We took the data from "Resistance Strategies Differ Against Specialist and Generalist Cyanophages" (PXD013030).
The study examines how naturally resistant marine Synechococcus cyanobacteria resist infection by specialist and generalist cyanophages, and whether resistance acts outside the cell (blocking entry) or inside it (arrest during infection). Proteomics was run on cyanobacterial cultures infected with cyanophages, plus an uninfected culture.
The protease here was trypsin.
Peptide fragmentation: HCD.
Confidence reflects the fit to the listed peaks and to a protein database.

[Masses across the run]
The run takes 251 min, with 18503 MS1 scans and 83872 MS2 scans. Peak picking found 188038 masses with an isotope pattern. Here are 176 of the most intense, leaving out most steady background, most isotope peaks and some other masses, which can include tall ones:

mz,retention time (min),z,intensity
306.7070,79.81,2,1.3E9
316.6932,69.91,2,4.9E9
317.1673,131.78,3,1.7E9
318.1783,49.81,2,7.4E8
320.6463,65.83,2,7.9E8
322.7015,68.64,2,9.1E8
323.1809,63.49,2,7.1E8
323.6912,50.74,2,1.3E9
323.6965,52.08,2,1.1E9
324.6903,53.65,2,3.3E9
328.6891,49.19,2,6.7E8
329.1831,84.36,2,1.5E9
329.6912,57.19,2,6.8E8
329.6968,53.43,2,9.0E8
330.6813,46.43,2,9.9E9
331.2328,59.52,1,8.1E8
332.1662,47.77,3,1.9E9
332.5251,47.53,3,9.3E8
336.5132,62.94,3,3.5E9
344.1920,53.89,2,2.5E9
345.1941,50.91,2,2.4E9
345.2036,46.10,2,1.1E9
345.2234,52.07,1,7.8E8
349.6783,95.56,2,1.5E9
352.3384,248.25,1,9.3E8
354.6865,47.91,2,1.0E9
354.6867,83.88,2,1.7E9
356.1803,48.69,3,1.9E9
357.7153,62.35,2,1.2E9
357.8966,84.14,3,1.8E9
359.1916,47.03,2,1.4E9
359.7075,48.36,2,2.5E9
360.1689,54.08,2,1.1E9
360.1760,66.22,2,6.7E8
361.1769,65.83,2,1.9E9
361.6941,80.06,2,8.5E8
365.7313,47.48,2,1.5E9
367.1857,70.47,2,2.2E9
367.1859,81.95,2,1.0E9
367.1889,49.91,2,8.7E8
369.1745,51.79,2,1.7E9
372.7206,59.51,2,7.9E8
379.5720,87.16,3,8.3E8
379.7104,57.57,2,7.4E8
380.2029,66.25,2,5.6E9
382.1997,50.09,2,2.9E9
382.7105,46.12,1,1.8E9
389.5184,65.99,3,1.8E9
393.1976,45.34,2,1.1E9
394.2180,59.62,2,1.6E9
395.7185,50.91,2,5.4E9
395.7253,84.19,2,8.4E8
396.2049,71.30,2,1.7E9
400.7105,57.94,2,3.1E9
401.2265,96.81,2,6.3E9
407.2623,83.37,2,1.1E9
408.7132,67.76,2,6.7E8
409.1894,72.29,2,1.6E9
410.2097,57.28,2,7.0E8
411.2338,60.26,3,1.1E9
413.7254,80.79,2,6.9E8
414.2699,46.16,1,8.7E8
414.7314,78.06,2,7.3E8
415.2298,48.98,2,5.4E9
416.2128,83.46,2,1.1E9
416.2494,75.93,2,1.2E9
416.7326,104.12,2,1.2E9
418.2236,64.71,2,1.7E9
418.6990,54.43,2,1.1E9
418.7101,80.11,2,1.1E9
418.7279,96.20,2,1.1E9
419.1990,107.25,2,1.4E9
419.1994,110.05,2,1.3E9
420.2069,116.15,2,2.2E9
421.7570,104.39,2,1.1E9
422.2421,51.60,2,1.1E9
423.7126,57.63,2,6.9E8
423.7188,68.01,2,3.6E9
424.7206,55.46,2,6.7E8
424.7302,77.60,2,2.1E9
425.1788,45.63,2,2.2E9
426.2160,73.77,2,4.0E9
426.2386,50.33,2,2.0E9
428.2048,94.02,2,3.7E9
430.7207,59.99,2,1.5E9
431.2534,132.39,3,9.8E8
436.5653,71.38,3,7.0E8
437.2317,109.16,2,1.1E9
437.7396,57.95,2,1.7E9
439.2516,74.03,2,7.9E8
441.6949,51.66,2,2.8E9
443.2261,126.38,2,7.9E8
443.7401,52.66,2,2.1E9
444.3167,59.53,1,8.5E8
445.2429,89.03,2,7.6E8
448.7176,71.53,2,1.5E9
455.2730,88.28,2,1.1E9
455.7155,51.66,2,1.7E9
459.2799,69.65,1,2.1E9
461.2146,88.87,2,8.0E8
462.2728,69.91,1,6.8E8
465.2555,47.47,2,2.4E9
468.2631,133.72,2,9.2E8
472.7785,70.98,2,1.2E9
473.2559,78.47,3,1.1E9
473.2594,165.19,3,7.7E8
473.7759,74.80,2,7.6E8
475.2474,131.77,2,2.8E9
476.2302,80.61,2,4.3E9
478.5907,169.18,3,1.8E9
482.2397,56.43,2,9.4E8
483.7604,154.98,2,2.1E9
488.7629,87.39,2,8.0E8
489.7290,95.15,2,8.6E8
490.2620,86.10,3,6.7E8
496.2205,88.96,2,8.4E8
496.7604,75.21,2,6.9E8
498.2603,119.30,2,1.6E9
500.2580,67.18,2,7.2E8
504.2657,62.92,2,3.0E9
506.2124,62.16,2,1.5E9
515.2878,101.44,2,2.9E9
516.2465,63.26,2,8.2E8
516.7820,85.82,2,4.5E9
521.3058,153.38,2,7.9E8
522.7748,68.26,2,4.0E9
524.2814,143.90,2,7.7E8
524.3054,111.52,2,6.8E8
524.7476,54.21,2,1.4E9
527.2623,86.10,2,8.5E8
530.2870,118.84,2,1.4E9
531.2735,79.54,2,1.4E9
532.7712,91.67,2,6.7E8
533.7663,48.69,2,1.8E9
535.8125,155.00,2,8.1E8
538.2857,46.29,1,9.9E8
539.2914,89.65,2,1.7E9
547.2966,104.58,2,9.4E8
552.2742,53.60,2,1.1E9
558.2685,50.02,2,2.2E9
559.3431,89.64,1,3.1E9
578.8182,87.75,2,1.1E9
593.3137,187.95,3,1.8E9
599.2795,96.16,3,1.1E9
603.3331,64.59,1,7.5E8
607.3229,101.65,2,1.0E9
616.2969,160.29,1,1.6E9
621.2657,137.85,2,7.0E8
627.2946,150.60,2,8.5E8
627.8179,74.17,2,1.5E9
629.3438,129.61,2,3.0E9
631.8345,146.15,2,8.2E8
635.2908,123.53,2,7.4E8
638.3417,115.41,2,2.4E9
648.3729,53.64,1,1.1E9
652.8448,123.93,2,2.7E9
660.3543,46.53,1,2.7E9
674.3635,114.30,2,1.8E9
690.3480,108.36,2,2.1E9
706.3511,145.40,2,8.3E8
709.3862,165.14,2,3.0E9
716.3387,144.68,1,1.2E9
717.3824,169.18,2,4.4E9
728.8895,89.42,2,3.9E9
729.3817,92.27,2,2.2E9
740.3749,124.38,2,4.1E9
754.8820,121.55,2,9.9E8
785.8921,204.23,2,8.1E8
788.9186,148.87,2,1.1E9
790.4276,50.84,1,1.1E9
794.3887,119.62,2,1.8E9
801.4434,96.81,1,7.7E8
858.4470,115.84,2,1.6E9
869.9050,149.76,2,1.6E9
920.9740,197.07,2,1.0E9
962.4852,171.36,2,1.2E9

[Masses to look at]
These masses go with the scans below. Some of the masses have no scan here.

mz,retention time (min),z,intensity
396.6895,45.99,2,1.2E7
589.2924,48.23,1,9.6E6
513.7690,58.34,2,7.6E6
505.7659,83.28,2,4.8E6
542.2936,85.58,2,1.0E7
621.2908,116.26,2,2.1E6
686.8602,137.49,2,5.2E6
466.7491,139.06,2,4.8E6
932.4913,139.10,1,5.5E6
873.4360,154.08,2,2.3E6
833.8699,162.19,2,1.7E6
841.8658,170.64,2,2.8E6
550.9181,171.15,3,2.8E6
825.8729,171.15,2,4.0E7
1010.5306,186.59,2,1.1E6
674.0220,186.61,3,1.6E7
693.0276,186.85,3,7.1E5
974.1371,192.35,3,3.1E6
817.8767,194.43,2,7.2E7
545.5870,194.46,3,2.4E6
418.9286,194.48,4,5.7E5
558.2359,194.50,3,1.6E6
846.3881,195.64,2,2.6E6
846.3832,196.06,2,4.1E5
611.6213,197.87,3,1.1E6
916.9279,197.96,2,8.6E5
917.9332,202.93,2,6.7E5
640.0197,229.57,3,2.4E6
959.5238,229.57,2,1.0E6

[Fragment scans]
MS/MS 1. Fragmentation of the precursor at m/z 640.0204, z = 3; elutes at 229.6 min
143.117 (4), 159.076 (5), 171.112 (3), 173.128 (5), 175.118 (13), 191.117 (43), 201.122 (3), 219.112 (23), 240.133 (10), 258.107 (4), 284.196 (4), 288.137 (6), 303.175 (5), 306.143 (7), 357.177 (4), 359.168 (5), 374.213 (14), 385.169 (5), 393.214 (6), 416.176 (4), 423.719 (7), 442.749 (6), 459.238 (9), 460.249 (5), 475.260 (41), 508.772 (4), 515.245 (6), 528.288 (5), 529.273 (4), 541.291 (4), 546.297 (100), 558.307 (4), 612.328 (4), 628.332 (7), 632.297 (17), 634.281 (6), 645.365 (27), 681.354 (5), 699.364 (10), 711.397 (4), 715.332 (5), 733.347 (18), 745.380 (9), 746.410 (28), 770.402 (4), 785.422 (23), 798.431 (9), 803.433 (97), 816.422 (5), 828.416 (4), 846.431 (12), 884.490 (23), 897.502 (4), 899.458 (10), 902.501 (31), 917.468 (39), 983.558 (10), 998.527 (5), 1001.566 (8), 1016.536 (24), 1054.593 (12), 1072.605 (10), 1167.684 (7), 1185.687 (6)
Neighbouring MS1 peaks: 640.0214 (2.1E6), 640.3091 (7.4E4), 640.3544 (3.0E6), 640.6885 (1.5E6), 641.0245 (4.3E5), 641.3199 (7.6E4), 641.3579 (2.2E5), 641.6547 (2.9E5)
Top candidate: AFSAEQVLAVVGTVATAQR
Probability: 90%
Fragment matches:
143.12 → int(AV-CO)
159.08 → int(SA)
171.11 → int(AV)
173.13 → int(TV-CO)
175.12 → y1
191.12 → a2
201.12 → int(TV)
219.11 → b2
258.11 → int(EQ)
284.20 → int(VLA)
288.14 → b3-H2O
303.18 → y2
306.14 → b3
357.18 → int(EQV)
359.17 → b4-H2O
374.21 → y3
393.21 → y8-H2O 2+
416.18 → int(SAEQ)
442.75 → y9-H2O 2+
475.26 → y4
528.29 → y5-H2O
529.27 → y5-NH3
546.30 → y5
628.33 → y6-NH3
634.28 → b6
645.37 → y6
715.33 → b7-H2O
733.35 → b7
746.41 → y7
785.42 → y8-H2O
798.43 → y16-NH3 2+
803.43 → y8
828.42 → b8-H2O
846.43 → b8
884.49 → y9-H2O
899.46 → b9-H2O
902.50 → y9
917.47 → b9
983.56 → y10-H2O
998.53 → b10-H2O
1001.57 → y10
1016.54 → b10
1054.59 → y11-H2O
1072.61 → y11
1167.68 → y12-H2O
1185.69 → y12

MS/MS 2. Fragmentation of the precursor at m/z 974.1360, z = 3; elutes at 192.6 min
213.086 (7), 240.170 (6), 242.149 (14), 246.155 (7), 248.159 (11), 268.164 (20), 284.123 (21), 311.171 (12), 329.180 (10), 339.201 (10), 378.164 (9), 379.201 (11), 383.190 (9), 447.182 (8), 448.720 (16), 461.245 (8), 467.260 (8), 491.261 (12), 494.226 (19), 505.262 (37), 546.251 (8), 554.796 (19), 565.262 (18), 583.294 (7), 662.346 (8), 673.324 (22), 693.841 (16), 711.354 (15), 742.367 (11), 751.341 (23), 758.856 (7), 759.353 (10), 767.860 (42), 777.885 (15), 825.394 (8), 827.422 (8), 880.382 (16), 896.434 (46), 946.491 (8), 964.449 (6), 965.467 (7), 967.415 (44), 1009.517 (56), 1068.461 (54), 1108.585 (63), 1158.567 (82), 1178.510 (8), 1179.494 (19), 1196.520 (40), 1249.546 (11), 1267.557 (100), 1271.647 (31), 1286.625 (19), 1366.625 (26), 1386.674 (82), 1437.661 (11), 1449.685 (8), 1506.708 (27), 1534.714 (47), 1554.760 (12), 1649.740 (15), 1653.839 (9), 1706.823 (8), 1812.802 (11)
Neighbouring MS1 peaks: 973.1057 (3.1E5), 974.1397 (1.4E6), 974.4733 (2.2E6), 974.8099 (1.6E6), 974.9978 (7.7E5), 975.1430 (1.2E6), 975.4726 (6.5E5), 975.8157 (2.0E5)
Top candidate: ALGGHFQGQLVYDPAVAQTSEWADMTK
Probability: 99%
Fragment matches:
213.09 → int(DP)
242.15 → b3
248.16 → y2
268.16 → int(PAV)
284.12 → int(DPA)
339.20 → int(PAVA)
378.16 → int(VYD)
379.20 → y3
383.19 → int(DPAV)
447.18 → int(YDPA)
448.72 → b9 2+
467.26 → int(PAVAQ)
494.23 → y4
505.26 → b10 2+
554.80 → b11 2+
565.26 → y5
583.29 → b6
693.84 → b13 2+
711.35 → b7
742.37 → b14 2+
751.34 → y6
758.86 → y14-H2O 2+
759.35 → y14-NH3 2+
767.86 → y14 2+
777.89 → b15 2+
827.42 → b16 2+
880.38 → y7
896.43 → b9
967.42 → y8
1009.52 → b10
1068.46 → y9
1108.59 → b11
1178.51 → y10-H2O
1179.49 → y10-NH3
1196.52 → y10
1249.55 → y11-H2O
1267.56 → y11
1271.65 → b12
1366.63 → y12
1386.67 → b13
1437.66 → y13
1534.71 → y14
1554.76 → b15
1649.74 → y15
1653.84 → b16
1812.80 → y16

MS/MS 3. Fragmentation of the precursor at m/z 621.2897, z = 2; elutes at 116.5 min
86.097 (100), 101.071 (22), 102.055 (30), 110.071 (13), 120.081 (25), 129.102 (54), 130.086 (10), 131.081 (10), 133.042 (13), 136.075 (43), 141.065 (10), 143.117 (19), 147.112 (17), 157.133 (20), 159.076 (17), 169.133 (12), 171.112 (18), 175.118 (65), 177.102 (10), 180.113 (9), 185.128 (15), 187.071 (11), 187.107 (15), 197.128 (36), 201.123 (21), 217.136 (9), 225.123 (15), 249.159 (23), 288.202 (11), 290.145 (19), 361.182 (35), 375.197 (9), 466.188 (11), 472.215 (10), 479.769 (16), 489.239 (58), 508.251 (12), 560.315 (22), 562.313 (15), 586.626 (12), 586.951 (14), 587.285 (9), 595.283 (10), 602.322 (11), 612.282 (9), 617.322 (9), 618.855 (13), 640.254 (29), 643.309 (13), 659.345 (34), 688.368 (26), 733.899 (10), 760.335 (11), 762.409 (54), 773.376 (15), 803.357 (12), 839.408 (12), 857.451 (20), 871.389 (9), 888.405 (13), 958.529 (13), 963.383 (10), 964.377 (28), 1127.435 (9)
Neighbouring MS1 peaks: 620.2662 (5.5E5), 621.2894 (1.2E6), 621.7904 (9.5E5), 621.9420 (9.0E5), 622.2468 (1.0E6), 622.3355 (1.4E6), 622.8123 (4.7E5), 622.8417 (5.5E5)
Top candidate: [Gln->pyro-Glu]-QLEDNGIQADR
Probability: 99%
Fragment matches:
86.10 → Imm-L/I
101.07 → Imm-Q
102.06 → Imm-E
175.12 → y1
197.13 → a2
225.12 → b2
290.15 → y2
361.18 → y3
472.22 → y4-NH3
489.24 → y4
602.32 → y5
612.28 → p-H2O 2+
640.25 → b6
659.35 → y6
871.39 → y8-NH3

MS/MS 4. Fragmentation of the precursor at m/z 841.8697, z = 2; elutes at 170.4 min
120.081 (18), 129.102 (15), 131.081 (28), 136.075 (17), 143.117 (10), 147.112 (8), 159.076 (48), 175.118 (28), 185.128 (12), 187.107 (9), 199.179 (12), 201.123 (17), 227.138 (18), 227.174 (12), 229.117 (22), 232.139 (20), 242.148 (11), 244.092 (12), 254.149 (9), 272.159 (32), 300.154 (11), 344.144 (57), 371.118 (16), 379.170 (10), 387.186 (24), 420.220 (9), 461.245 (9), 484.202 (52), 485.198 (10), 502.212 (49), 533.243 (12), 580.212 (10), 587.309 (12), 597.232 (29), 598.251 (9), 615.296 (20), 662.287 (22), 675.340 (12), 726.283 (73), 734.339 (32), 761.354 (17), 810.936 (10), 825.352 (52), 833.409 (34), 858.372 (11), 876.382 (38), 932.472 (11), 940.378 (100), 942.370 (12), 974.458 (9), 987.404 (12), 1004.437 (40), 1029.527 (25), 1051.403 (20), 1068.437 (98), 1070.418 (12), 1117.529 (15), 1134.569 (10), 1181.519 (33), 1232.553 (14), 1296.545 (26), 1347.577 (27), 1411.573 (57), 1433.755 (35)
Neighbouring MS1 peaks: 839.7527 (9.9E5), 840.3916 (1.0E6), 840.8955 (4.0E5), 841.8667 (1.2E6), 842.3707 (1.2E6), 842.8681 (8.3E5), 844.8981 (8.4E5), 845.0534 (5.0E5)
Top candidate: SAIDDLQDVEW[Dioxidation]M[Oxidation]GR
Probability: 90%
Fragment matches:
131.08 → a2
159.08 → b2
175.12 → y1
185.13 → int(AI)
201.12 → int(ID-CO)
229.12 → int(ID)
232.14 → y2
242.15 → int(LQ)
244.09 → int(QD)
254.15 → b3-H2O
272.16 → b3
300.15 → int(AID)
344.14 → int(IDD)
379.17 → y3
387.19 → b4
484.20 → b5-H2O
502.21 → b5
533.24 → y4-CH4SO
580.21 → y4-NH3
615.30 → b6
662.29 → y5-CH4SO
726.28 → y5
761.35 → y6-CH4SO
825.35 → y6
858.37 → b8
876.38 → y7-CH4SO
940.38 → y7
1004.44 → y8-CH4SO
1051.40 → y8-NH3
1068.44 → y8
1117.53 → y9-CH4SO
1181.52 → y9
1232.55 → y10-CH4SO
1296.55 → y10
1347.58 → y11-CH4SO
1411.57 → y11

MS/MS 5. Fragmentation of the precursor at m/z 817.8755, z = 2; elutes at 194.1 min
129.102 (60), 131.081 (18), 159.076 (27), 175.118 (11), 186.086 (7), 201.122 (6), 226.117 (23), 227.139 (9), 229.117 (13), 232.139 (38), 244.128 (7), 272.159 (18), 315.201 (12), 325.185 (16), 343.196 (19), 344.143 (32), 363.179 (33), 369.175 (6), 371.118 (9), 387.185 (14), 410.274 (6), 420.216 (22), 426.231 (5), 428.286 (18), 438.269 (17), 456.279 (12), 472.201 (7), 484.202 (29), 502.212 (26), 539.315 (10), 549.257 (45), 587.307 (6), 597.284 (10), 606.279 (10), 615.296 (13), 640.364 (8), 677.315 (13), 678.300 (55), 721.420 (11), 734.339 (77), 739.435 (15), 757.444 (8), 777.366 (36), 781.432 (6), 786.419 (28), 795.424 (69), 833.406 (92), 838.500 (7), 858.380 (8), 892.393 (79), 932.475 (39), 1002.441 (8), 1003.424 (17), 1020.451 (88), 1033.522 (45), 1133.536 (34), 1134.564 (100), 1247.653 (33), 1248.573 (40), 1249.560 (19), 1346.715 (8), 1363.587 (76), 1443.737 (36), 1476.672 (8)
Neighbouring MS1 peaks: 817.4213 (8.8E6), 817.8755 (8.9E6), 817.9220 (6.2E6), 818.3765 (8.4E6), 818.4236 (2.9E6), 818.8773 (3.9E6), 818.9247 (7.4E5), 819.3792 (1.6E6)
Relative to scan 4, the neutral mass is about 47.99 Da lighter. The peaks in common include scan 4's b2, b3, b4, b5, b6, b8, y1 and y2. Shifted by that mass: scan 4's y5 to 678.30, y6 to 777.37, y7 to 892.39, y8 to 1020.45, y9 to 1133.54.
Top candidate: SAIDDLQDVEWMGR
Probability: 99%
Fragment matches:
131.08 → a2
159.08 → b2
175.12 → y1
201.12 → int(ID-CO)
229.12 → int(ID)
232.14 → y2
272.16 → b3
344.14 → int(IDD)
363.18 → y3
369.18 → b4-H2O
387.19 → b4
472.20 → int(DDLQ)
484.20 → b5-H2O
502.21 → b5
549.26 → y4
597.28 → b6-H2O
615.30 → b6
678.30 → y5
777.37 → y6
858.38 → b8
892.39 → y7
1002.44 → y8-H2O
1003.42 → y8-NH3
1020.45 → y8
1133.54 → y9
1363.59 → y11
1476.67 → y12

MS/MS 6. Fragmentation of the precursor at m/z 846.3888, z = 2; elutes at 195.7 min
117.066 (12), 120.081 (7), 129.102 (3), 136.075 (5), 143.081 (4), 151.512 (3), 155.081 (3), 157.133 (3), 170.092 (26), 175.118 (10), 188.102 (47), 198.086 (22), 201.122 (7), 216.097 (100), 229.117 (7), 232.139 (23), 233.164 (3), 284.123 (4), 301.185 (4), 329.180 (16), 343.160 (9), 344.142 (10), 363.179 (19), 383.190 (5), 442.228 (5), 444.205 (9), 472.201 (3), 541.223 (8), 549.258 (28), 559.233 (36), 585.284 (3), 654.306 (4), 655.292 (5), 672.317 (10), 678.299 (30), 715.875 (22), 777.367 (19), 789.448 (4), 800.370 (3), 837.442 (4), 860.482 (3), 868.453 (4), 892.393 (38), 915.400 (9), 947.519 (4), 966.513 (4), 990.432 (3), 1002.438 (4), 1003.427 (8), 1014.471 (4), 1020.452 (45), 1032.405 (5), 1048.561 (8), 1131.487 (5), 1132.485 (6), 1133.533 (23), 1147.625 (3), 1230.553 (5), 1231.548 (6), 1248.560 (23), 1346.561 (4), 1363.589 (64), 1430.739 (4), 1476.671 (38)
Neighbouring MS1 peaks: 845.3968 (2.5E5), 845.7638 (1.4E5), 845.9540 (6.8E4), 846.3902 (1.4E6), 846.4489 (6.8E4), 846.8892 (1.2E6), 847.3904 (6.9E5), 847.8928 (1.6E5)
Compared with scan 5, this peptide measures about 57.03 Da heavier. Shared peaks include that scan's y4, y5, y6, y7, y8, y9, y11 and y12. Shifted by that mass: scan 5's b2 to 216.10, b3 to 329.18, b4 to 444.21, b5 to 559.23, b6 to 672.32.
Top candidate: [Carbamidomethyl]-SAIDDLQDVEWMGR
Probability: 70%
Fragment matches:
117.07 → a1
175.12 → y1
188.10 → a2
198.09 → b2-H2O
201.12 → int(ID-CO)
216.10 → b2
229.12 → int(ID)
232.14 → y2
301.19 → a3
329.18 → b3
343.16 → int(QDV)
344.14 → int(IDD)
363.18 → y3
444.21 → b4
472.20 → int(DDLQ)
541.22 → b5-H2O
549.26 → y4
559.23 → b5
654.31 → b6-H2O
672.32 → b6
678.30 → y5
777.37 → y6
800.37 → b7
892.39 → y7
915.40 → b8
1002.44 → y8-H2O
1003.43 → y8-NH3
1014.47 → b9
1020.45 → y8
1133.53 → y9
1230.55 → y10-H2O
1231.55 → y10-H2O isotope
1248.56 → y10
1346.56 → y11-NH3
1363.59 → y11
1476.67 → y12

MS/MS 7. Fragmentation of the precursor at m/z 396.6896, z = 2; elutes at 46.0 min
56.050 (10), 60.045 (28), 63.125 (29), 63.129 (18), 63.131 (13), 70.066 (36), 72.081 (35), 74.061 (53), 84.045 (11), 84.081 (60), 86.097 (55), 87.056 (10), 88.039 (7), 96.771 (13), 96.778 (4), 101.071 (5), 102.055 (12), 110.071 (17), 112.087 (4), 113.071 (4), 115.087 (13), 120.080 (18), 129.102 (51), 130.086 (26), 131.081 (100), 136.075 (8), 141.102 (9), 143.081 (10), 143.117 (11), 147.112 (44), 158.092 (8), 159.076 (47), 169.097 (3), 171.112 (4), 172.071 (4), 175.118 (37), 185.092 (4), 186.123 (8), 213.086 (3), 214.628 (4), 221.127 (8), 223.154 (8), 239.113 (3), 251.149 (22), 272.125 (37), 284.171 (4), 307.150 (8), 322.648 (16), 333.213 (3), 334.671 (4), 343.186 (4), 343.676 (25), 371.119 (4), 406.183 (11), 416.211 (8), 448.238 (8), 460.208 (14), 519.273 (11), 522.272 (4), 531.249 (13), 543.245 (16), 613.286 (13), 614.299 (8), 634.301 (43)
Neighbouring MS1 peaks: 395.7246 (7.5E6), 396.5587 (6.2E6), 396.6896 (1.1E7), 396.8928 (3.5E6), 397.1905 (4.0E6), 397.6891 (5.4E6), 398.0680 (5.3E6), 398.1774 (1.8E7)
Top candidate: SADADSVK
Probability: 99%
Fragment matches:
60.05 → a1
72.08 → Imm-V
84.08 → Imm-K-NH3
88.04 → Imm-D
129.10 → y1-H2O
130.09 → y1-NH3
131.08 → a2
147.11 → y1
159.08 → b2
333.21 → y3
448.24 → y4
519.27 → y5
634.30 → y6

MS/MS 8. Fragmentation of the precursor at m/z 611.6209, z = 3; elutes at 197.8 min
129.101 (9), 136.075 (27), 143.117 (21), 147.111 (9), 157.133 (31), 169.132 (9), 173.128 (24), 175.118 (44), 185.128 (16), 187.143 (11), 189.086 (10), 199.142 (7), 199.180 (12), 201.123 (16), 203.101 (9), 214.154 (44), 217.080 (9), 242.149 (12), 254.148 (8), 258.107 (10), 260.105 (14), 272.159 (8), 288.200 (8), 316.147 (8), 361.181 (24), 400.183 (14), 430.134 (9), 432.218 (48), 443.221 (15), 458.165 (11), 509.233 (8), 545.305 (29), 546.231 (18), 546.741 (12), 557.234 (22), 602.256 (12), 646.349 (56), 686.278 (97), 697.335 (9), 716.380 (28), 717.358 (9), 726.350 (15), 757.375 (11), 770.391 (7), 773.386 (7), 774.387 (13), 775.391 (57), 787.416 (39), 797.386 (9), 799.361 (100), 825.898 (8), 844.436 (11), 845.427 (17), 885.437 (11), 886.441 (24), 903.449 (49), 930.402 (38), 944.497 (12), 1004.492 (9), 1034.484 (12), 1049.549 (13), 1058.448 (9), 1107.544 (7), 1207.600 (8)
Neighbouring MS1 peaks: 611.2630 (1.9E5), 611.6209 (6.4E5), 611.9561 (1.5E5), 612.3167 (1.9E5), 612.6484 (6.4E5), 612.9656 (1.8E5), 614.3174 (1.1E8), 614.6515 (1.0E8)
Top candidate: M[Oxidation]E[Dehydrated]QAVELMQETLAADR
Probability: 75%
Runners-up: M[Oxidation]EQAVE[Dehydrated]LMQETLAADR, probability 10%
Fragment matches, assuming the first:
157.13 → int(LA-CO)
175.12 → y1
185.13 → int(LA)
258.11 → int(QE)
260.11 → int(MQ)
361.18 → y3
432.22 → y4
443.22 → y8-H2O 2+
458.17 → b4
509.23 → y9-NH3 2+
545.31 → y5
557.23 → b5
646.35 → y6
686.28 → b6
757.38 → y7-H2O
775.39 → y7
799.36 → b7
885.44 → y8-H2O
903.45 → y8
930.40 → b8
1034.48 → y9

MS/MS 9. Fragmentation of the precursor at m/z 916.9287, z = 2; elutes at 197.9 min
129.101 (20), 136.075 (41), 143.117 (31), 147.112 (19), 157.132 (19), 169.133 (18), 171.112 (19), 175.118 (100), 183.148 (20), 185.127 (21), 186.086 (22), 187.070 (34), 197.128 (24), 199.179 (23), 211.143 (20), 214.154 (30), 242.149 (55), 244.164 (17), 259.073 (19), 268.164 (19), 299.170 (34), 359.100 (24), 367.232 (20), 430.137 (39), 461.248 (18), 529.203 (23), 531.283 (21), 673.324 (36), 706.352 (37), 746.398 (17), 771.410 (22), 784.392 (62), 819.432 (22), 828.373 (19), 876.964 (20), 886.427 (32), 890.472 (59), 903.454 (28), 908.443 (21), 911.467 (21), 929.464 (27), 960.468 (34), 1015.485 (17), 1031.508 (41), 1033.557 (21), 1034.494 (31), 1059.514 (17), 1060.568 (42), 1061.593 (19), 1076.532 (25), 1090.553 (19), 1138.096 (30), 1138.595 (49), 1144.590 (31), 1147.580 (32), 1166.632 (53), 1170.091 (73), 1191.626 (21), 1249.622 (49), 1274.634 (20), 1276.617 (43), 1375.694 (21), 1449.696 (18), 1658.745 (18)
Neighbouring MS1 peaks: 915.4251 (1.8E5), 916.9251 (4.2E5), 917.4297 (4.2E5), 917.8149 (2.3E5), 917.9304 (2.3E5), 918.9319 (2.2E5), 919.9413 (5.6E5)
Top candidate: M[Oxidation]E[Dehydrated]QAVELMQETLAADR
Probability: 40%
Fragment matches:
175.12 → y1
259.07 → b2
886.43 → y8-NH3
903.45 → y8
1034.49 → y9
1147.58 → y10
1276.62 → y11
1375.69 → y12
1658.75 → b15

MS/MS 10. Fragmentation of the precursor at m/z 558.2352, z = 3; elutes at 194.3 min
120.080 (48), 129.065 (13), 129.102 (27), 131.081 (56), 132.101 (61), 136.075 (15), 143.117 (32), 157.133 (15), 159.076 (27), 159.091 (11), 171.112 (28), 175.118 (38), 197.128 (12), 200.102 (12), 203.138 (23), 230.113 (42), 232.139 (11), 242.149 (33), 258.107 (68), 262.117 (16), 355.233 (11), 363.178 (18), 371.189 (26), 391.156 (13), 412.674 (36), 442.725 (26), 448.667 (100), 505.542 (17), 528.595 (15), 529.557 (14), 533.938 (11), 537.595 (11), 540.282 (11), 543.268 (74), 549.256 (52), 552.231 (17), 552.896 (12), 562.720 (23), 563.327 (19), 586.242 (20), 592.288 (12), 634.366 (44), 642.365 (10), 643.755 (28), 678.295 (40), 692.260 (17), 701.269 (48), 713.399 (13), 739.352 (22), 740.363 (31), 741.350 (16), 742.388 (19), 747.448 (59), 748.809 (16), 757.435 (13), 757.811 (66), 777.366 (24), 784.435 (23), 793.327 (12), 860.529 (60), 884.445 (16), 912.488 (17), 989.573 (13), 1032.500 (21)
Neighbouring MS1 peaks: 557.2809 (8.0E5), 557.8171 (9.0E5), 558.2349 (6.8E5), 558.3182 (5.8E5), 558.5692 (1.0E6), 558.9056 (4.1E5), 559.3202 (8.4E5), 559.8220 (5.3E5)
Relative to scan 5, this peptide measures about 37.95 Da heavier. Shared peaks include scan 5's b2, y1, y2, y3, y4, y5 and y6.
Top candidate: SAIDDLQDVEWMGR with a calcium ion in place of two protons (+37.947 Da) (unlocalised)
Probability: 90%
Fragment matches:
131.08 → a2
159.08 → b2
159.09 → Imm-W
175.12 → y1
232.14 → y2
363.18 → y3
505.54 → y12 3+
549.26 → y4
552.23 → p-H2O 3+
586.24 → y9 2+
643.76 → y10 2+
678.30 → y5
692.26 → y11-H2O 2+
701.27 → y11 2+
748.81 → y12-H2O 2+
757.81 → y12 2+
777.37 → y6
793.33 → y13 2+

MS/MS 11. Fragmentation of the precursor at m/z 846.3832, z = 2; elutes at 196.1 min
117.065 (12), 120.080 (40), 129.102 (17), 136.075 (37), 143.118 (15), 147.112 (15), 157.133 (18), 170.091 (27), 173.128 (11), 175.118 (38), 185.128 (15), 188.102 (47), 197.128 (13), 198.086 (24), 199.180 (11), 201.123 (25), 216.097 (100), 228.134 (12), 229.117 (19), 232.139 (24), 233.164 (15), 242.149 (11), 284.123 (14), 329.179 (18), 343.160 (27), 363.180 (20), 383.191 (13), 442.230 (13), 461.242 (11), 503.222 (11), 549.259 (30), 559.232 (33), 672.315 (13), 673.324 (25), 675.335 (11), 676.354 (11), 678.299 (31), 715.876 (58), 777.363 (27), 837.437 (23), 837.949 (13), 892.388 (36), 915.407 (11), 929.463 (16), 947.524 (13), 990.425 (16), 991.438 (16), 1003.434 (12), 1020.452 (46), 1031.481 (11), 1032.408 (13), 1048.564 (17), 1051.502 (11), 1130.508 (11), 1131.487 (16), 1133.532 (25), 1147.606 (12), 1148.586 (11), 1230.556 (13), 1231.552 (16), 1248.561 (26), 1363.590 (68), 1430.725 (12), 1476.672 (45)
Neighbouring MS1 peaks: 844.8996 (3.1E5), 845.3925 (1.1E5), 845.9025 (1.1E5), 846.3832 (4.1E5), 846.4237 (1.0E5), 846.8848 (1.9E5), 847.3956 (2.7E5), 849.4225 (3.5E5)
Against scan 5, the neutral mass is about 57.02 Da heavier. The peaks in common include scan 5's y4, y5, y6, y7, y8, y9, y11 and y12. Moved by the same mass: scan 5's b2 to 216.10, b3 to 329.18, b5 to 559.23, b6 to 672.32, b8 to 915.41.
Top candidate: [Carbamidomethyl]-SAIDDLQDVEWMGR
Probability: 70%
Fragment matches:
117.07 → a1
157.13 → int(AI-CO)
175.12 → y1
185.13 → int(AI)
188.10 → a2
198.09 → b2-H2O
201.12 → int(ID-CO)
216.10 → b2
229.12 → int(ID)
232.14 → y2
242.15 → int(LQ)
329.18 → b3
343.16 → int(QDV)
363.18 → y3
549.26 → y4
559.23 → b5
672.32 → b6
678.30 → y5
777.36 → y6
892.39 → y7
915.41 → b8
1003.43 → y8-NH3
1020.45 → y8
1133.53 → y9
1230.56 → y10-H2O
1231.55 → y10-H2O isotope
1248.56 → y10
1363.59 → y11
1476.67 → y12

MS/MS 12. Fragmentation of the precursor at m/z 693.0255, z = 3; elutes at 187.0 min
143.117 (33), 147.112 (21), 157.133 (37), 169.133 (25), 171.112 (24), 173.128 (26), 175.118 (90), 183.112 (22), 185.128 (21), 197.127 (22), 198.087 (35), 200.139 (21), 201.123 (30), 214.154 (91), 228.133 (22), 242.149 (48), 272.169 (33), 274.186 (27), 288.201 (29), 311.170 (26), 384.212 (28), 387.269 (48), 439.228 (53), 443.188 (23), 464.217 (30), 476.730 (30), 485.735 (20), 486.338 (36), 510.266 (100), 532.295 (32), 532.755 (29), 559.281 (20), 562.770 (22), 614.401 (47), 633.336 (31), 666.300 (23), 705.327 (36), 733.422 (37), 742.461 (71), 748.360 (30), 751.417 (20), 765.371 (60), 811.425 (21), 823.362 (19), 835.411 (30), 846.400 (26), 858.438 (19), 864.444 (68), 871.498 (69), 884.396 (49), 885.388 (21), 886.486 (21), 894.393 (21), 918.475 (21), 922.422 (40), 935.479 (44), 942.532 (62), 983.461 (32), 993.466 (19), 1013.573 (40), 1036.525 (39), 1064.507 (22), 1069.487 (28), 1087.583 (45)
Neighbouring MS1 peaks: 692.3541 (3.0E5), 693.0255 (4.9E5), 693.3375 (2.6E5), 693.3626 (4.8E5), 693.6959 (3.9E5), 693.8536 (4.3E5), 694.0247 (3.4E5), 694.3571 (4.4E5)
Top candidate: [Carbamidomethyl]-ALTDKEMFAAAEQQVLVR
Probability: 30%
Runners-up: ALTDK[Carbamidomethyl]EMFAAAEQQVLVR, probability 20%
Fragment matches, assuming the first:
175.12 → y1
214.15 → a2
242.15 → b2
274.19 → y2
387.27 → y3
486.34 → y4
532.76 → b9 2+
614.40 → y5
742.46 → y6
846.40 → b7
871.50 → y7
918.48 → y16 2+
942.53 → y8
993.47 → b8
1013.57 → y9
1064.51 → b9

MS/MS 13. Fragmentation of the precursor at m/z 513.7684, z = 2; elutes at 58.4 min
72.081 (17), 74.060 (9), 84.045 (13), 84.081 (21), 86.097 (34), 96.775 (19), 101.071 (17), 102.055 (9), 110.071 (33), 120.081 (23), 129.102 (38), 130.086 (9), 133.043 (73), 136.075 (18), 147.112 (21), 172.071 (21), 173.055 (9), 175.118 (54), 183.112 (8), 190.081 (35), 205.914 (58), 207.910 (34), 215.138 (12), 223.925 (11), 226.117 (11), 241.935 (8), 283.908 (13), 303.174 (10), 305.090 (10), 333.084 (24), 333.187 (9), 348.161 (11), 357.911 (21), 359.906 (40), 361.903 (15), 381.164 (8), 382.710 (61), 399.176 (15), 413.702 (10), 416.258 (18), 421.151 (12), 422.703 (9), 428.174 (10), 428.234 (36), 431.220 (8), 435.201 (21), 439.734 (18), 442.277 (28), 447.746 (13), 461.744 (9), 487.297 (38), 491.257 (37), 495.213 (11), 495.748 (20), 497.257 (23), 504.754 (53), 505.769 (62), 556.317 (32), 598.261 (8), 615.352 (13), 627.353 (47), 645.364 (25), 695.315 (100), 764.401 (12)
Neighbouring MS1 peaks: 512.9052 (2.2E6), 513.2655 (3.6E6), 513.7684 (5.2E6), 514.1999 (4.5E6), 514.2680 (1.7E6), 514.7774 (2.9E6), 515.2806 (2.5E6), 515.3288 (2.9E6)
Top candidate: FNHANPAVR isolated at M+1
Probability: 99%
Fragment matches:
72.08 → Imm-V
110.07 → Imm-H
120.08 → Imm-F
175.12 → y1
381.16 → b3-H2O
382.71 → y7 2+
399.18 → b3
431.22 → y8-NH3 2+
439.73 → y8 2+
442.28 → y4
504.75 → p-NH3 2+
556.32 → y5
627.35 → y6

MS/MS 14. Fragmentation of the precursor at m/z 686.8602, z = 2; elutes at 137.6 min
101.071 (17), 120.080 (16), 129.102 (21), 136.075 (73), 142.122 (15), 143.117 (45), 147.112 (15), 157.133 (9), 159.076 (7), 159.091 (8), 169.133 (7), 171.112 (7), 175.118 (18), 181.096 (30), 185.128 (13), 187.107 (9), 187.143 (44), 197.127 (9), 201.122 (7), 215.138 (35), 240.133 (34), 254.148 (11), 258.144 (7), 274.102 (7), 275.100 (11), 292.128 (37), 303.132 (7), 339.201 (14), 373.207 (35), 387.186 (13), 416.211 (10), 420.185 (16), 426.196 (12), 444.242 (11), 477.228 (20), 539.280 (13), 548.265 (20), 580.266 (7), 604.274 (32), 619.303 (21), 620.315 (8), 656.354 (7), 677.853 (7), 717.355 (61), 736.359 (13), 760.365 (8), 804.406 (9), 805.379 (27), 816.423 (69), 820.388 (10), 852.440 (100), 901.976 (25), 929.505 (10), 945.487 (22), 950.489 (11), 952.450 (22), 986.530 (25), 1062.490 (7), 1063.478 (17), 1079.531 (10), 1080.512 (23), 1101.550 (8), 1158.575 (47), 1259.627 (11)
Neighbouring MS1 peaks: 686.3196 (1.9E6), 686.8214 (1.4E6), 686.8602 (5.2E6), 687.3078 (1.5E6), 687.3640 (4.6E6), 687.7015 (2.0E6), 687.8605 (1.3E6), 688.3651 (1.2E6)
Top candidate: LTGDGLVIC[Carbamidomethyl]APEK
Probability: 99%
Fragment matches:
129.10 → y1-H2O
147.11 → y1
187.14 → a2
197.13 → b2-H2O
215.14 → b2
254.15 → b3-H2O
258.14 → y2-H2O
274.10 → int(TGD)
373.21 → y3
387.19 → b4
426.20 → b5-H2O
444.24 → y4
539.28 → b6-H2O
604.27 → y5
656.35 → b7
677.85 → p-H2O 2+
717.36 → y6
816.42 → y7
929.51 → y8
986.53 → y9
1101.55 → y10
1158.58 → y11
1259.63 → y12

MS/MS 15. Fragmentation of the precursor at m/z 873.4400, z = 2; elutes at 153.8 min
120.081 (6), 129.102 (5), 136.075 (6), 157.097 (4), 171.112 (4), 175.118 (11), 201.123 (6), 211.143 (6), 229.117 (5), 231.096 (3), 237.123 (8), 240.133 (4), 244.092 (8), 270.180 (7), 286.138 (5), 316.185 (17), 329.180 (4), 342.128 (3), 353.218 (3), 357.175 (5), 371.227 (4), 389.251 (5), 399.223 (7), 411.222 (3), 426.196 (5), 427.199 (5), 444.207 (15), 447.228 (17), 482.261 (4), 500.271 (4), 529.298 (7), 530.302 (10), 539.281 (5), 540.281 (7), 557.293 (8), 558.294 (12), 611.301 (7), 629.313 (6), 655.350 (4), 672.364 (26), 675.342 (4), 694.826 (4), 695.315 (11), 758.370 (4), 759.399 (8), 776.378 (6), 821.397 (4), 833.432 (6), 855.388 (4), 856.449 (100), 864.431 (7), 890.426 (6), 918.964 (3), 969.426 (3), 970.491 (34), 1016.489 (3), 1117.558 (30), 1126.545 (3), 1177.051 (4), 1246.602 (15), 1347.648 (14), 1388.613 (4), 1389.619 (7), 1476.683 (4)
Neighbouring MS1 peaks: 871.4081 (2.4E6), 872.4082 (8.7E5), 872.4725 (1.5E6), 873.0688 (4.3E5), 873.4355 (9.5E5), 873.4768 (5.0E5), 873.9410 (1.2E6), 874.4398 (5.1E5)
Top candidate: LGVETEFNPSPGETLR
Probability: 99%
Fragment matches:
120.08 → Imm-F
129.10 → int(GV-CO)
157.10 → int(GV)
171.11 → b2
175.12 → y1
201.12 → int(VE-CO)
229.12 → int(VE)
231.10 → int(ET)
270.18 → b3
286.14 → int(GVE)
371.23 → a4
389.25 → y3
399.22 → b4
482.26 → b5-H2O
500.27 → b5
611.30 → b6-H2O
629.31 → b6
672.36 → y6
758.37 → b7-H2O
759.40 → y7
776.38 → b7
856.45 → y8
864.43 → p-H2O 2+
890.43 → b8
970.49 → y9
1117.56 → y10
1246.60 → y11
1347.65 → y12
1476.68 → y13

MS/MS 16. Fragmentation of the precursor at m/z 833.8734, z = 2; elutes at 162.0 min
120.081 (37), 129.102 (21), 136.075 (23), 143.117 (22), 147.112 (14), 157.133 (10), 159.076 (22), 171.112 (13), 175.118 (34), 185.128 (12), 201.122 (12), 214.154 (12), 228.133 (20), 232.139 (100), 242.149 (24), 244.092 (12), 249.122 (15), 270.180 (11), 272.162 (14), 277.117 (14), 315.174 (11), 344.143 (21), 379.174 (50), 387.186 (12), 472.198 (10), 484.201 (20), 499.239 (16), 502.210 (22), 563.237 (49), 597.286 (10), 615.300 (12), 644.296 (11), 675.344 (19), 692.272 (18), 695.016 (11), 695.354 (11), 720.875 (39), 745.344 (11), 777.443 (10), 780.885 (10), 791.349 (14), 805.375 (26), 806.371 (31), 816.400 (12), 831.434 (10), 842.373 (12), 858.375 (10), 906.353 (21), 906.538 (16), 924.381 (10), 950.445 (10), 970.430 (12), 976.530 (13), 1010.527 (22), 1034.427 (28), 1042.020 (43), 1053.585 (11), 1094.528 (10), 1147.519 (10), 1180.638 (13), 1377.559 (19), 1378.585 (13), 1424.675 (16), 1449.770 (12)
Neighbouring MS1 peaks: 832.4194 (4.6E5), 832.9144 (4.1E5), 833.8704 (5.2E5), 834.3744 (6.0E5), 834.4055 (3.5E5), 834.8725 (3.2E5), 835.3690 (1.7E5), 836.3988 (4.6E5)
Relative to scan 4, the neutral mass is about 15.99 Da lighter. Shared peaks include that scan's b3, b4, b5, b6, b8, y1, y2 and y3. Moved by the same mass: scan 4's y7 to 924.38.
Top candidate: SAIDDLQDVEW[Oxidation]M[Oxidation]GR
Probability: 70%
Fragment matches:
159.08 → b2
175.12 → y1
232.14 → y2
272.16 → b3
315.17 → y3-CH4SO
344.14 → int(IDD)
379.17 → y3
387.19 → b4
472.20 → int(DDLQ)
484.20 → b5-H2O
502.21 → b5
563.24 → y4-H2O
597.29 → b6-H2O
615.30 → b6
692.27 → y5-H2O
791.35 → y6-H2O
858.38 → b8
924.38 → y7
1034.43 → y8-H2O
1147.52 → y9-H2O
1377.56 → y11-H2O

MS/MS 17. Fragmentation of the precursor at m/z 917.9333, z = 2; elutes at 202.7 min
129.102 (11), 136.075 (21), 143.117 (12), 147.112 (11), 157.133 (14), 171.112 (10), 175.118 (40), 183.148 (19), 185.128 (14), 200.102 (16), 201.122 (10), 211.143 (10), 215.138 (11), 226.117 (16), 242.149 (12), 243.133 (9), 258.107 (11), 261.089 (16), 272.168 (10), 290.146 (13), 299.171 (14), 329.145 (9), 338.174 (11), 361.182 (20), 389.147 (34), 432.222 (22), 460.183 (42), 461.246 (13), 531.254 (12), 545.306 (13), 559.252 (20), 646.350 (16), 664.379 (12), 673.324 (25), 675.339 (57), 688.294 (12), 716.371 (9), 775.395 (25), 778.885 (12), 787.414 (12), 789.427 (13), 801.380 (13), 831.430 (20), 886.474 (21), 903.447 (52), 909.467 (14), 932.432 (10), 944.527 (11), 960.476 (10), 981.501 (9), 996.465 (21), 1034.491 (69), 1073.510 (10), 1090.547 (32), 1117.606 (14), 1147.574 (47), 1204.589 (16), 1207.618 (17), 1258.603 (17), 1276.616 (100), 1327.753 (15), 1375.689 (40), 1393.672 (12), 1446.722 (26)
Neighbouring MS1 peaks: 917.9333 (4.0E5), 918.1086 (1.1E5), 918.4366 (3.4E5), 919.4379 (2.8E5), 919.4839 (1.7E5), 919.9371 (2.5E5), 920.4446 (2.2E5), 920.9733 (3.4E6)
Top candidate: MEQAVELMQETLAADR
Probability: 99%
Fragment matches:
143.12 → int(AV-CO)
157.13 → int(LA-CO)
171.11 → int(AV)
175.12 → y1
185.13 → int(LA)
200.10 → int(QA)
215.14 → int(TL)
243.13 → int(EL)
258.11 → int(EQ)
261.09 → b2
290.15 → y2
299.17 → int(QAV)
329.15 → int(EQA)
361.18 → y3
389.15 → b3
432.22 → y4
460.18 → b4
531.25 → a5
545.31 → y5
559.25 → b5
646.35 → y6
688.29 → b6
775.40 → y7
778.89 → y14-H2O 2+
801.38 → b7
903.45 → y8
1034.49 → y9
1147.57 → y10
1258.60 → y11-H2O
1276.62 → y11
1375.69 → y12
1446.72 → y13

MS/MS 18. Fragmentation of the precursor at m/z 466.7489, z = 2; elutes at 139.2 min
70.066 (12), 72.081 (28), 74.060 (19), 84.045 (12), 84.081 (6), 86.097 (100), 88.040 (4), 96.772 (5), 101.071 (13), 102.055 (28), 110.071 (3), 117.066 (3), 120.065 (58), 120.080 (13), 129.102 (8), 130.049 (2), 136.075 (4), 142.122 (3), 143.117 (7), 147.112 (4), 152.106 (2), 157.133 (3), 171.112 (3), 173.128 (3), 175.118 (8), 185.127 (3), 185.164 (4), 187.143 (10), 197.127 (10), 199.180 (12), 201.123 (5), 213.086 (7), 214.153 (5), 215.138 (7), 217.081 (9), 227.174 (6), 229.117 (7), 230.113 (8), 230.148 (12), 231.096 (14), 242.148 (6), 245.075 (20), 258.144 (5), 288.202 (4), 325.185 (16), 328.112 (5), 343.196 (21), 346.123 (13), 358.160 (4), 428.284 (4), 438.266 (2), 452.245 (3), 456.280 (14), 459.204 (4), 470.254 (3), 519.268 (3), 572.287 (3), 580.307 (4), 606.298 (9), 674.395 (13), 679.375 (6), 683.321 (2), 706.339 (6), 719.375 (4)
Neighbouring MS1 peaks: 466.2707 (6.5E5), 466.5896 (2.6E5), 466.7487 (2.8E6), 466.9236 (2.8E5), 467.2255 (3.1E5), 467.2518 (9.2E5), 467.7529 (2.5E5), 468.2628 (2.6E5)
Top candidate: LTQLLDET
Probability: 98%
Fragment matches:
74.06 → Imm-T
84.05 → Imm-E-H2O
86.10 → Imm-L/I
88.04 → Imm-D
101.07 → Imm-Q
102.06 → y1-H2O
120.07 → y1
187.14 → a2
197.13 → b2-H2O
199.18 → int(LL-CO)
201.12 → int(LD-CO)
214.15 → int(QL-CO)
215.14 → b2
217.08 → int(DE-CO)
227.17 → int(LL)
229.12 → int(LD)
230.11 → int(TQ)
231.10 → y2-H2O
242.15 → int(QL)
245.08 → int(DE)
325.19 → b3-H2O
343.20 → b3
346.12 → y3-H2O
358.16 → int(LDE)
428.28 → a4
438.27 → b4-H2O
456.28 → b4
459.20 → y4-H2O
572.29 → y5-H2O

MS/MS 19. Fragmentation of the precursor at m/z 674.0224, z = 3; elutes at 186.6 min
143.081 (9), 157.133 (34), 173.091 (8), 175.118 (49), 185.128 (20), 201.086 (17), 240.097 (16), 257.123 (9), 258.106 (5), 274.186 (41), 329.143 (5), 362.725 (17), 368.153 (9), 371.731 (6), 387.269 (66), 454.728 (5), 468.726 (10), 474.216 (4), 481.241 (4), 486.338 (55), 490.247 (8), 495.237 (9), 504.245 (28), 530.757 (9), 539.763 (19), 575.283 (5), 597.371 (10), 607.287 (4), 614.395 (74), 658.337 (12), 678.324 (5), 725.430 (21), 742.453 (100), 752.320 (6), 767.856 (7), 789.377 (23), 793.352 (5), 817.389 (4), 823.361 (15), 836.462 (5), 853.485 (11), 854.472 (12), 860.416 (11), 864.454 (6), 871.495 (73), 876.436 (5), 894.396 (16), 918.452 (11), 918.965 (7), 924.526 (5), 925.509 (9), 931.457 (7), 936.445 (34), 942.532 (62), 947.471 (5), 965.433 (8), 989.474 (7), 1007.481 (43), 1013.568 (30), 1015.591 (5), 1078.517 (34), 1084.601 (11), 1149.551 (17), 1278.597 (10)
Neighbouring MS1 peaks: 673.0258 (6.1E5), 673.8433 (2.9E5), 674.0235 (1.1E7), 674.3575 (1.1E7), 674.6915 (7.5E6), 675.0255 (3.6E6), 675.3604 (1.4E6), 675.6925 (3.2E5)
Top candidate: ALTDKEMFAAAEQQVLVR
Probability: 99%
Fragment matches:
143.08 → int(AA)
157.13 → a2
173.09 → int(AE-CO)
175.12 → y1
185.13 → b2
201.09 → int(AE)
240.10 → int(EQ-H2O)
257.12 → int(QQ)
258.11 → int(EQ)
274.19 → y2
329.14 → int(AEQ)
371.73 → y6 2+
387.27 → y3
468.73 → b8 2+
474.22 → int(TDKE)
486.34 → y4
495.24 → b9-H2O 2+
504.25 → b9 2+
530.76 → b10-H2O 2+
539.76 → b10 2+
575.28 → b11 2+
597.37 → y5-NH3
614.40 → y5
658.34 → b6
725.43 → y6-NH3
742.45 → y6
767.86 → b14 2+
789.38 → b7
817.39 → b15 2+
853.49 → y7-H2O
854.47 → y7-NH3
871.50 → y7
924.53 → y8-H2O
925.51 → y8-NH3
936.45 → b8
942.53 → y8
989.47 → b9-H2O
1007.48 → b9
1013.57 → y9
1078.52 → b10
1084.60 → y10
1149.55 → b11
1278.60 → b12

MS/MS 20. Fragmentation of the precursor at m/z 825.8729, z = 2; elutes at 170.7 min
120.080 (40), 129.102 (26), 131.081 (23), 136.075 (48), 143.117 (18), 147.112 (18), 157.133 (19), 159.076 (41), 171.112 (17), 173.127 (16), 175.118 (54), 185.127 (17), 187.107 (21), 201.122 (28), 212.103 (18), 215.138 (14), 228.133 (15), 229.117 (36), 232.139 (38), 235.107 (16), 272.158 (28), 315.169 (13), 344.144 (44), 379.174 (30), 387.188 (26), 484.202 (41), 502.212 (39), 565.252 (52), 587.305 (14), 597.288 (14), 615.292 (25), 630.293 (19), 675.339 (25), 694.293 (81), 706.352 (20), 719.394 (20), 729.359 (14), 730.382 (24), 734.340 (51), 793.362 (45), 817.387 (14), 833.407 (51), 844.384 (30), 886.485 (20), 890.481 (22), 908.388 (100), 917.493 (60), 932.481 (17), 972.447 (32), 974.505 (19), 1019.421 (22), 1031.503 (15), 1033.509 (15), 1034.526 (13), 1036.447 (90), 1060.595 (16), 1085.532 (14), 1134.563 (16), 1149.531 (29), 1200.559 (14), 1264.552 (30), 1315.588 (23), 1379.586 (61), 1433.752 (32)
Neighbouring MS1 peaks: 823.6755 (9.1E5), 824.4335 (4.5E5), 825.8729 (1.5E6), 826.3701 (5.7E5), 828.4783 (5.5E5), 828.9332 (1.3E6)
Compared with scan 5, this peptide measures about 15.99 Da heavier. Shared peaks include scan 5's b2, b3, b4, b5, b6, y1 and y2. Shifted by that mass: scan 5's y3 to 379.17, y4 to 565.25, y5 to 694.29, y6 to 793.36, y7 to 908.39.
Top candidate: SAIDDLQDVEWM[Oxidation]GR
Probability: 99%
Fragment matches:
131.08 → a2
157.13 → int(AI-CO)
159.08 → b2
175.12 → y1
185.13 → int(AI)
201.12 → int(ID-CO)
229.12 → int(ID)
232.14 → y2
272.16 → b3
344.14 → int(IDD)
379.17 → y3
387.19 → b4
484.20 → b5-H2O
502.21 → b5
565.25 → y4
587.31 → a6
597.29 → b6-H2O
615.29 → b6
630.29 → y5-CH4SO
694.29 → y5
729.36 → y6-CH4SO
793.36 → y6
908.39 → y7
972.45 → y8-CH4SO
1019.42 → y8-NH3
1036.45 → y8
1085.53 → y9-CH4SO
1149.53 → y9
1200.56 → y10-CH4SO
1264.55 → y10
1315.59 → y11-CH4SO
1379.59 → y11

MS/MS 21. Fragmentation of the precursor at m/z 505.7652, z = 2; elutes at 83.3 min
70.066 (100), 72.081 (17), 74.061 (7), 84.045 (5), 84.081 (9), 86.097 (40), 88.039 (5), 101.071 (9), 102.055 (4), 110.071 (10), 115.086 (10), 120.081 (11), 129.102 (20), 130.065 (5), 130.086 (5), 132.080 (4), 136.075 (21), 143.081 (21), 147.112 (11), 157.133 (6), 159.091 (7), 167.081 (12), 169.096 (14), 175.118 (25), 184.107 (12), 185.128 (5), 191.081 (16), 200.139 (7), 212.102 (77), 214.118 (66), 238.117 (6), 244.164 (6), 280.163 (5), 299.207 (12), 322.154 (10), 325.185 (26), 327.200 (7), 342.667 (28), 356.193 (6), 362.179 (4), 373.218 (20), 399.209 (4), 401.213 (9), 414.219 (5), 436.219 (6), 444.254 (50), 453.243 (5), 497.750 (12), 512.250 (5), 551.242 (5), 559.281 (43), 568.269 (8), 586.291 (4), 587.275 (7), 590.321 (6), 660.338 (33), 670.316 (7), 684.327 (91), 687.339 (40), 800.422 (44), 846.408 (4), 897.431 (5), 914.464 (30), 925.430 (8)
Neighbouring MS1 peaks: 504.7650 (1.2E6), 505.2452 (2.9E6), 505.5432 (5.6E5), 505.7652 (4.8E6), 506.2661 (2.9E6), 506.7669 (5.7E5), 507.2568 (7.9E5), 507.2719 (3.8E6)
Top candidate: AAALPGEPER
Probability: 99%
Fragment matches:
70.07 → Imm-P
84.05 → Imm-E-H2O
86.10 → Imm-L/I
102.06 → Imm-E
115.09 → a2
143.08 → b2
175.12 → y1
214.12 → b3
299.21 → a4
327.20 → b4
342.67 → y6 2+
399.21 → y7 2+
401.21 → y3
587.28 → y5
684.33 → y6

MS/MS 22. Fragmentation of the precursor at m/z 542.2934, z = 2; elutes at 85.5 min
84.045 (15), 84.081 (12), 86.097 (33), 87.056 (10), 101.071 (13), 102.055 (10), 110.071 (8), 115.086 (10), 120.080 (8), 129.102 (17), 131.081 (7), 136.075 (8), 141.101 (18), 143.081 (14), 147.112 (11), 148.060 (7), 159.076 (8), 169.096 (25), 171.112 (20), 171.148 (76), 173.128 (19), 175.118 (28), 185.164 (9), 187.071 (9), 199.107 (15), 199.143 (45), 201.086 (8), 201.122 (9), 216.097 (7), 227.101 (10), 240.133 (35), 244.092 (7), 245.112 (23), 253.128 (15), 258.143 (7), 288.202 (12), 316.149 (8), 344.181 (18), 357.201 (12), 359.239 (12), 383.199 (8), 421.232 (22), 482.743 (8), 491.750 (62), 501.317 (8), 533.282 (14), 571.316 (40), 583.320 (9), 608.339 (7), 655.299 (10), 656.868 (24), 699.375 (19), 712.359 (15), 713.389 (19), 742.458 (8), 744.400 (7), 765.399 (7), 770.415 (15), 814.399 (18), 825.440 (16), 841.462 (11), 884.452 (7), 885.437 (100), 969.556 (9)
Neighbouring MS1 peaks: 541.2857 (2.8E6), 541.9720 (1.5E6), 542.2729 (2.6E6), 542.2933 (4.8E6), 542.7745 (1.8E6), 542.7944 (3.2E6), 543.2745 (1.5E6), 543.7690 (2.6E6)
Top candidate: VVADQPDALR
Probability: 99%
Fragment matches:
84.05 → Imm-Q-NH3
86.10 → Imm-L/I
101.07 → Imm-Q
171.15 → a2
175.12 → y1
199.14 → b2
288.20 → y2
359.24 → y3
533.28 → p-H2O 2+
571.32 → y5
699.38 → y6
814.40 → y7
885.44 → y8
Probable co-eluting peptide: GTVIEAHLDK (2+, m/z 541.79): y1 147.11, b2 159.08, b3 258.14, y5 583.32, y6 712.36, y7 825.44

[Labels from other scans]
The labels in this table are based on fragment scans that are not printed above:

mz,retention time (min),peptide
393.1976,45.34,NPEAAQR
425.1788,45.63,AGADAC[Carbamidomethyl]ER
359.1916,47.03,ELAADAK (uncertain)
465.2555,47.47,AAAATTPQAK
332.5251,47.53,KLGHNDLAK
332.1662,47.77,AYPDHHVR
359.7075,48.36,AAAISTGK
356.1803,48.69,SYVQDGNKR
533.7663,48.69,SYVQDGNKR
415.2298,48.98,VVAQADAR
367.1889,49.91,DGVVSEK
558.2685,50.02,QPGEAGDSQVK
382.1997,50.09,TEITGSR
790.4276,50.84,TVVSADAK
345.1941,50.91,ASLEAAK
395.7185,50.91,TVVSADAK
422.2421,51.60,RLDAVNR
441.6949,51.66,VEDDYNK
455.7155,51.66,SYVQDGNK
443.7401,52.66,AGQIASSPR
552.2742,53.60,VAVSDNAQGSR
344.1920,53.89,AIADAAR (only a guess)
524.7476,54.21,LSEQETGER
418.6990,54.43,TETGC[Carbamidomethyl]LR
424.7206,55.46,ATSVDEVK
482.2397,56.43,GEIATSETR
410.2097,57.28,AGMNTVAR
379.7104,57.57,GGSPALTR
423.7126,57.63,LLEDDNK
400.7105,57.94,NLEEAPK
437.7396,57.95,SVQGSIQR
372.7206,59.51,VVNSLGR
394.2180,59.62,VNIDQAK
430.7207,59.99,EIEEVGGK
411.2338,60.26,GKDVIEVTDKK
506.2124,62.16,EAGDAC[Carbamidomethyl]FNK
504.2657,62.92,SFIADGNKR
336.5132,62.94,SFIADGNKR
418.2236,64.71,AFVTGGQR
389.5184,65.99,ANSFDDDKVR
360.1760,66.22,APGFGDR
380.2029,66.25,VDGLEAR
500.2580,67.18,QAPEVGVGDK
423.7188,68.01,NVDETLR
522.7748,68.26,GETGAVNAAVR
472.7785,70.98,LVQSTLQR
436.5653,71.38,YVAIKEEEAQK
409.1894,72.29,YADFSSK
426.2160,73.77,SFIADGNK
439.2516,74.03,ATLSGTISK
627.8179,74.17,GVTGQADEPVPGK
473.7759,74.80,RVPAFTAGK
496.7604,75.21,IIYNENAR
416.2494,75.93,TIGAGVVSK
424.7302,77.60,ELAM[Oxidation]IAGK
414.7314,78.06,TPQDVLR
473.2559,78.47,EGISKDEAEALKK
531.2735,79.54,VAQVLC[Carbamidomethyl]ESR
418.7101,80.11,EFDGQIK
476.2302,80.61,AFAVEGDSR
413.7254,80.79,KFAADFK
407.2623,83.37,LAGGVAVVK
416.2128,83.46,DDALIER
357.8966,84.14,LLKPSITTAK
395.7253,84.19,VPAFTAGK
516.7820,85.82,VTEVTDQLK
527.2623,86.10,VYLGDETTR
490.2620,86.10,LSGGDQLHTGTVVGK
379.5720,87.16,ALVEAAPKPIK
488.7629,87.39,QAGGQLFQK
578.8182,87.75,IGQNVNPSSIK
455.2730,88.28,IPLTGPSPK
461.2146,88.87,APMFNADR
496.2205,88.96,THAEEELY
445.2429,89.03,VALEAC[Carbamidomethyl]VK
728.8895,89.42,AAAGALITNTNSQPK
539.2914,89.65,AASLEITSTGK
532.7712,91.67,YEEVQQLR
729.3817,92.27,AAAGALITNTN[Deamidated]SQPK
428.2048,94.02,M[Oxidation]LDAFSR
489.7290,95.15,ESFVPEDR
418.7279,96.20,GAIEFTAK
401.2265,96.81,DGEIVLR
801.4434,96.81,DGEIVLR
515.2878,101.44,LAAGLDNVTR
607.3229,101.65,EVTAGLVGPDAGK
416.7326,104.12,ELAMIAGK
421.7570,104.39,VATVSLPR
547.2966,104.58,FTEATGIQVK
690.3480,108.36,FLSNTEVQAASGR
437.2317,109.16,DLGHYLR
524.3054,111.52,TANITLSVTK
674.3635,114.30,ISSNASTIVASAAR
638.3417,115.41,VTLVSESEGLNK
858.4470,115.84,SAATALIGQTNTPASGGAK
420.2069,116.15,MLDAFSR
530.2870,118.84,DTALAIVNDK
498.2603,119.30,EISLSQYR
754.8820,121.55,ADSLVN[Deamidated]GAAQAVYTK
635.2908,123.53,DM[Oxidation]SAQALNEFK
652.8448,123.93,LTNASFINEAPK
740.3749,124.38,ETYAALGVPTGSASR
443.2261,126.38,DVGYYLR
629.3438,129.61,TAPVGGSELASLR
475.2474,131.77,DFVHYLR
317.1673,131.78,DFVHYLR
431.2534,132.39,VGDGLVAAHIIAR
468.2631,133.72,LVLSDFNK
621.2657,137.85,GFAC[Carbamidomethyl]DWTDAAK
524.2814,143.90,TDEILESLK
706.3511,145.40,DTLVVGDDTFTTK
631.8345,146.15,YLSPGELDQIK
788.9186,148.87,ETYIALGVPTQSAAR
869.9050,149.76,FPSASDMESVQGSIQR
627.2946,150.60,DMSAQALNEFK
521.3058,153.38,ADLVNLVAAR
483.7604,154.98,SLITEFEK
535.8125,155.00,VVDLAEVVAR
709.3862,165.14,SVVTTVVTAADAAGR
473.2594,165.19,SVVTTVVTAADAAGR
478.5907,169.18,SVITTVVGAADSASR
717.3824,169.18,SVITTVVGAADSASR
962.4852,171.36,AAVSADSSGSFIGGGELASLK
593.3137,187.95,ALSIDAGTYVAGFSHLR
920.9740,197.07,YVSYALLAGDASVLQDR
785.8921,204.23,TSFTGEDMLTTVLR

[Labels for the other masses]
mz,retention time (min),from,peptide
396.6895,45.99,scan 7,SADADSVK
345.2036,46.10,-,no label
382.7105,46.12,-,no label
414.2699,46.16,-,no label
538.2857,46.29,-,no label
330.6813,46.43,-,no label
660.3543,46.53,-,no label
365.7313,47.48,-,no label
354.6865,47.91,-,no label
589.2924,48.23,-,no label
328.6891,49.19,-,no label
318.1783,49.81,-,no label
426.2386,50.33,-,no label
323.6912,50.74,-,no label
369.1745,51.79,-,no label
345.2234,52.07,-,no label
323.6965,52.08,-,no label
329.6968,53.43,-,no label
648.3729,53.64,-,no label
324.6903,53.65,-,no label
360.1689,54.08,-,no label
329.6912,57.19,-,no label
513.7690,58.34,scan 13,FNHANPAVR isolated at M+1
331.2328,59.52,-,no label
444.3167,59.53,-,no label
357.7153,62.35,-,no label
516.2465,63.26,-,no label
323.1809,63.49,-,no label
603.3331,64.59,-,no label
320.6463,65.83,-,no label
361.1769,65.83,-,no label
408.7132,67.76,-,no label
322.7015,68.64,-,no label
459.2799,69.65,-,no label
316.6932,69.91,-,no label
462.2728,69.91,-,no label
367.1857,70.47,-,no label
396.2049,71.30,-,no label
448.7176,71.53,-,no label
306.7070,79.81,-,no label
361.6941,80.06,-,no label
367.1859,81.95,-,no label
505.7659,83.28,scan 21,AAALPGEPER
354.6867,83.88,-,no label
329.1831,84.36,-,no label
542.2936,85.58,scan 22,VVADQPDALR
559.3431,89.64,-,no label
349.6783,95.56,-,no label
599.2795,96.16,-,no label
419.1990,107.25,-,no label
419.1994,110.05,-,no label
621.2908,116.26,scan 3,[Gln->pyro-Glu]-QLEDNGIQADR
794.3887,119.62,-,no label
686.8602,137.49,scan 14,LTGDGLVIC[Carbamidomethyl]APEK
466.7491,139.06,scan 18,LTQLLDET
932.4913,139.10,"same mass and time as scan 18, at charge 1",LTQLLDET
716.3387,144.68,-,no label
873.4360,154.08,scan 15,LGVETEFNPSPGETLR
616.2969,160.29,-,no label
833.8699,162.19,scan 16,SAIDDLQDVEW[Oxidation]M[Oxidation]GR (uncertain)
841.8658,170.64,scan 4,SAIDDLQDVEW[Dioxidation]M[Oxidation]GR
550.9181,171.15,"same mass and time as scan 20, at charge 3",SAIDDLQDVEWM[Oxidation]GR
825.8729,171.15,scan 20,SAIDDLQDVEWM[Oxidation]GR
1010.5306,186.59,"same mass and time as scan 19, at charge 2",ALTDKEMFAAAEQQVLVR
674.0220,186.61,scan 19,ALTDKEMFAAAEQQVLVR
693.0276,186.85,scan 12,[Carbamidomethyl]-ALTDKEMFAAAEQQVLVR (only a guess)
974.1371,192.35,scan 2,ALGGHFQGQLVYDPAVAQTSEWADMTK
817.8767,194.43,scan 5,SAIDDLQDVEWMGR
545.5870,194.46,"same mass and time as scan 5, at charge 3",SAIDDLQDVEWMGR
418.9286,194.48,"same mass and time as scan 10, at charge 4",SAIDDLQDVEWMGR + a calcium ion in place of two protons (+37.947 Da) (site open)
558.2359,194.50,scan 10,"SAIDDLQDVEWMGR and a calcium ion in place of two protons (+37.947 Da), position not fixed by the fragments"
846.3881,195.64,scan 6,[Carbamidomethyl]-SAIDDLQDVEWMGR (uncertain)
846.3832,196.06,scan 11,[Carbamidomethyl]-SAIDDLQDVEWMGR (uncertain)
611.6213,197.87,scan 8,M[Oxidation]E[Dehydrated]QAVELMQETLAADR (site uncertain)
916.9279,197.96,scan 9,M[Oxidation]E[Dehydrated]QAVELMQETLAADR (only a guess)
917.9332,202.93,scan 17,MEQAVELMQETLAADR
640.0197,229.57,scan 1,AFSAEQVLAVVGTVATAQR
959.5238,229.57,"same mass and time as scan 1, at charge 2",AFSAEQVLAVVGTVATAQR
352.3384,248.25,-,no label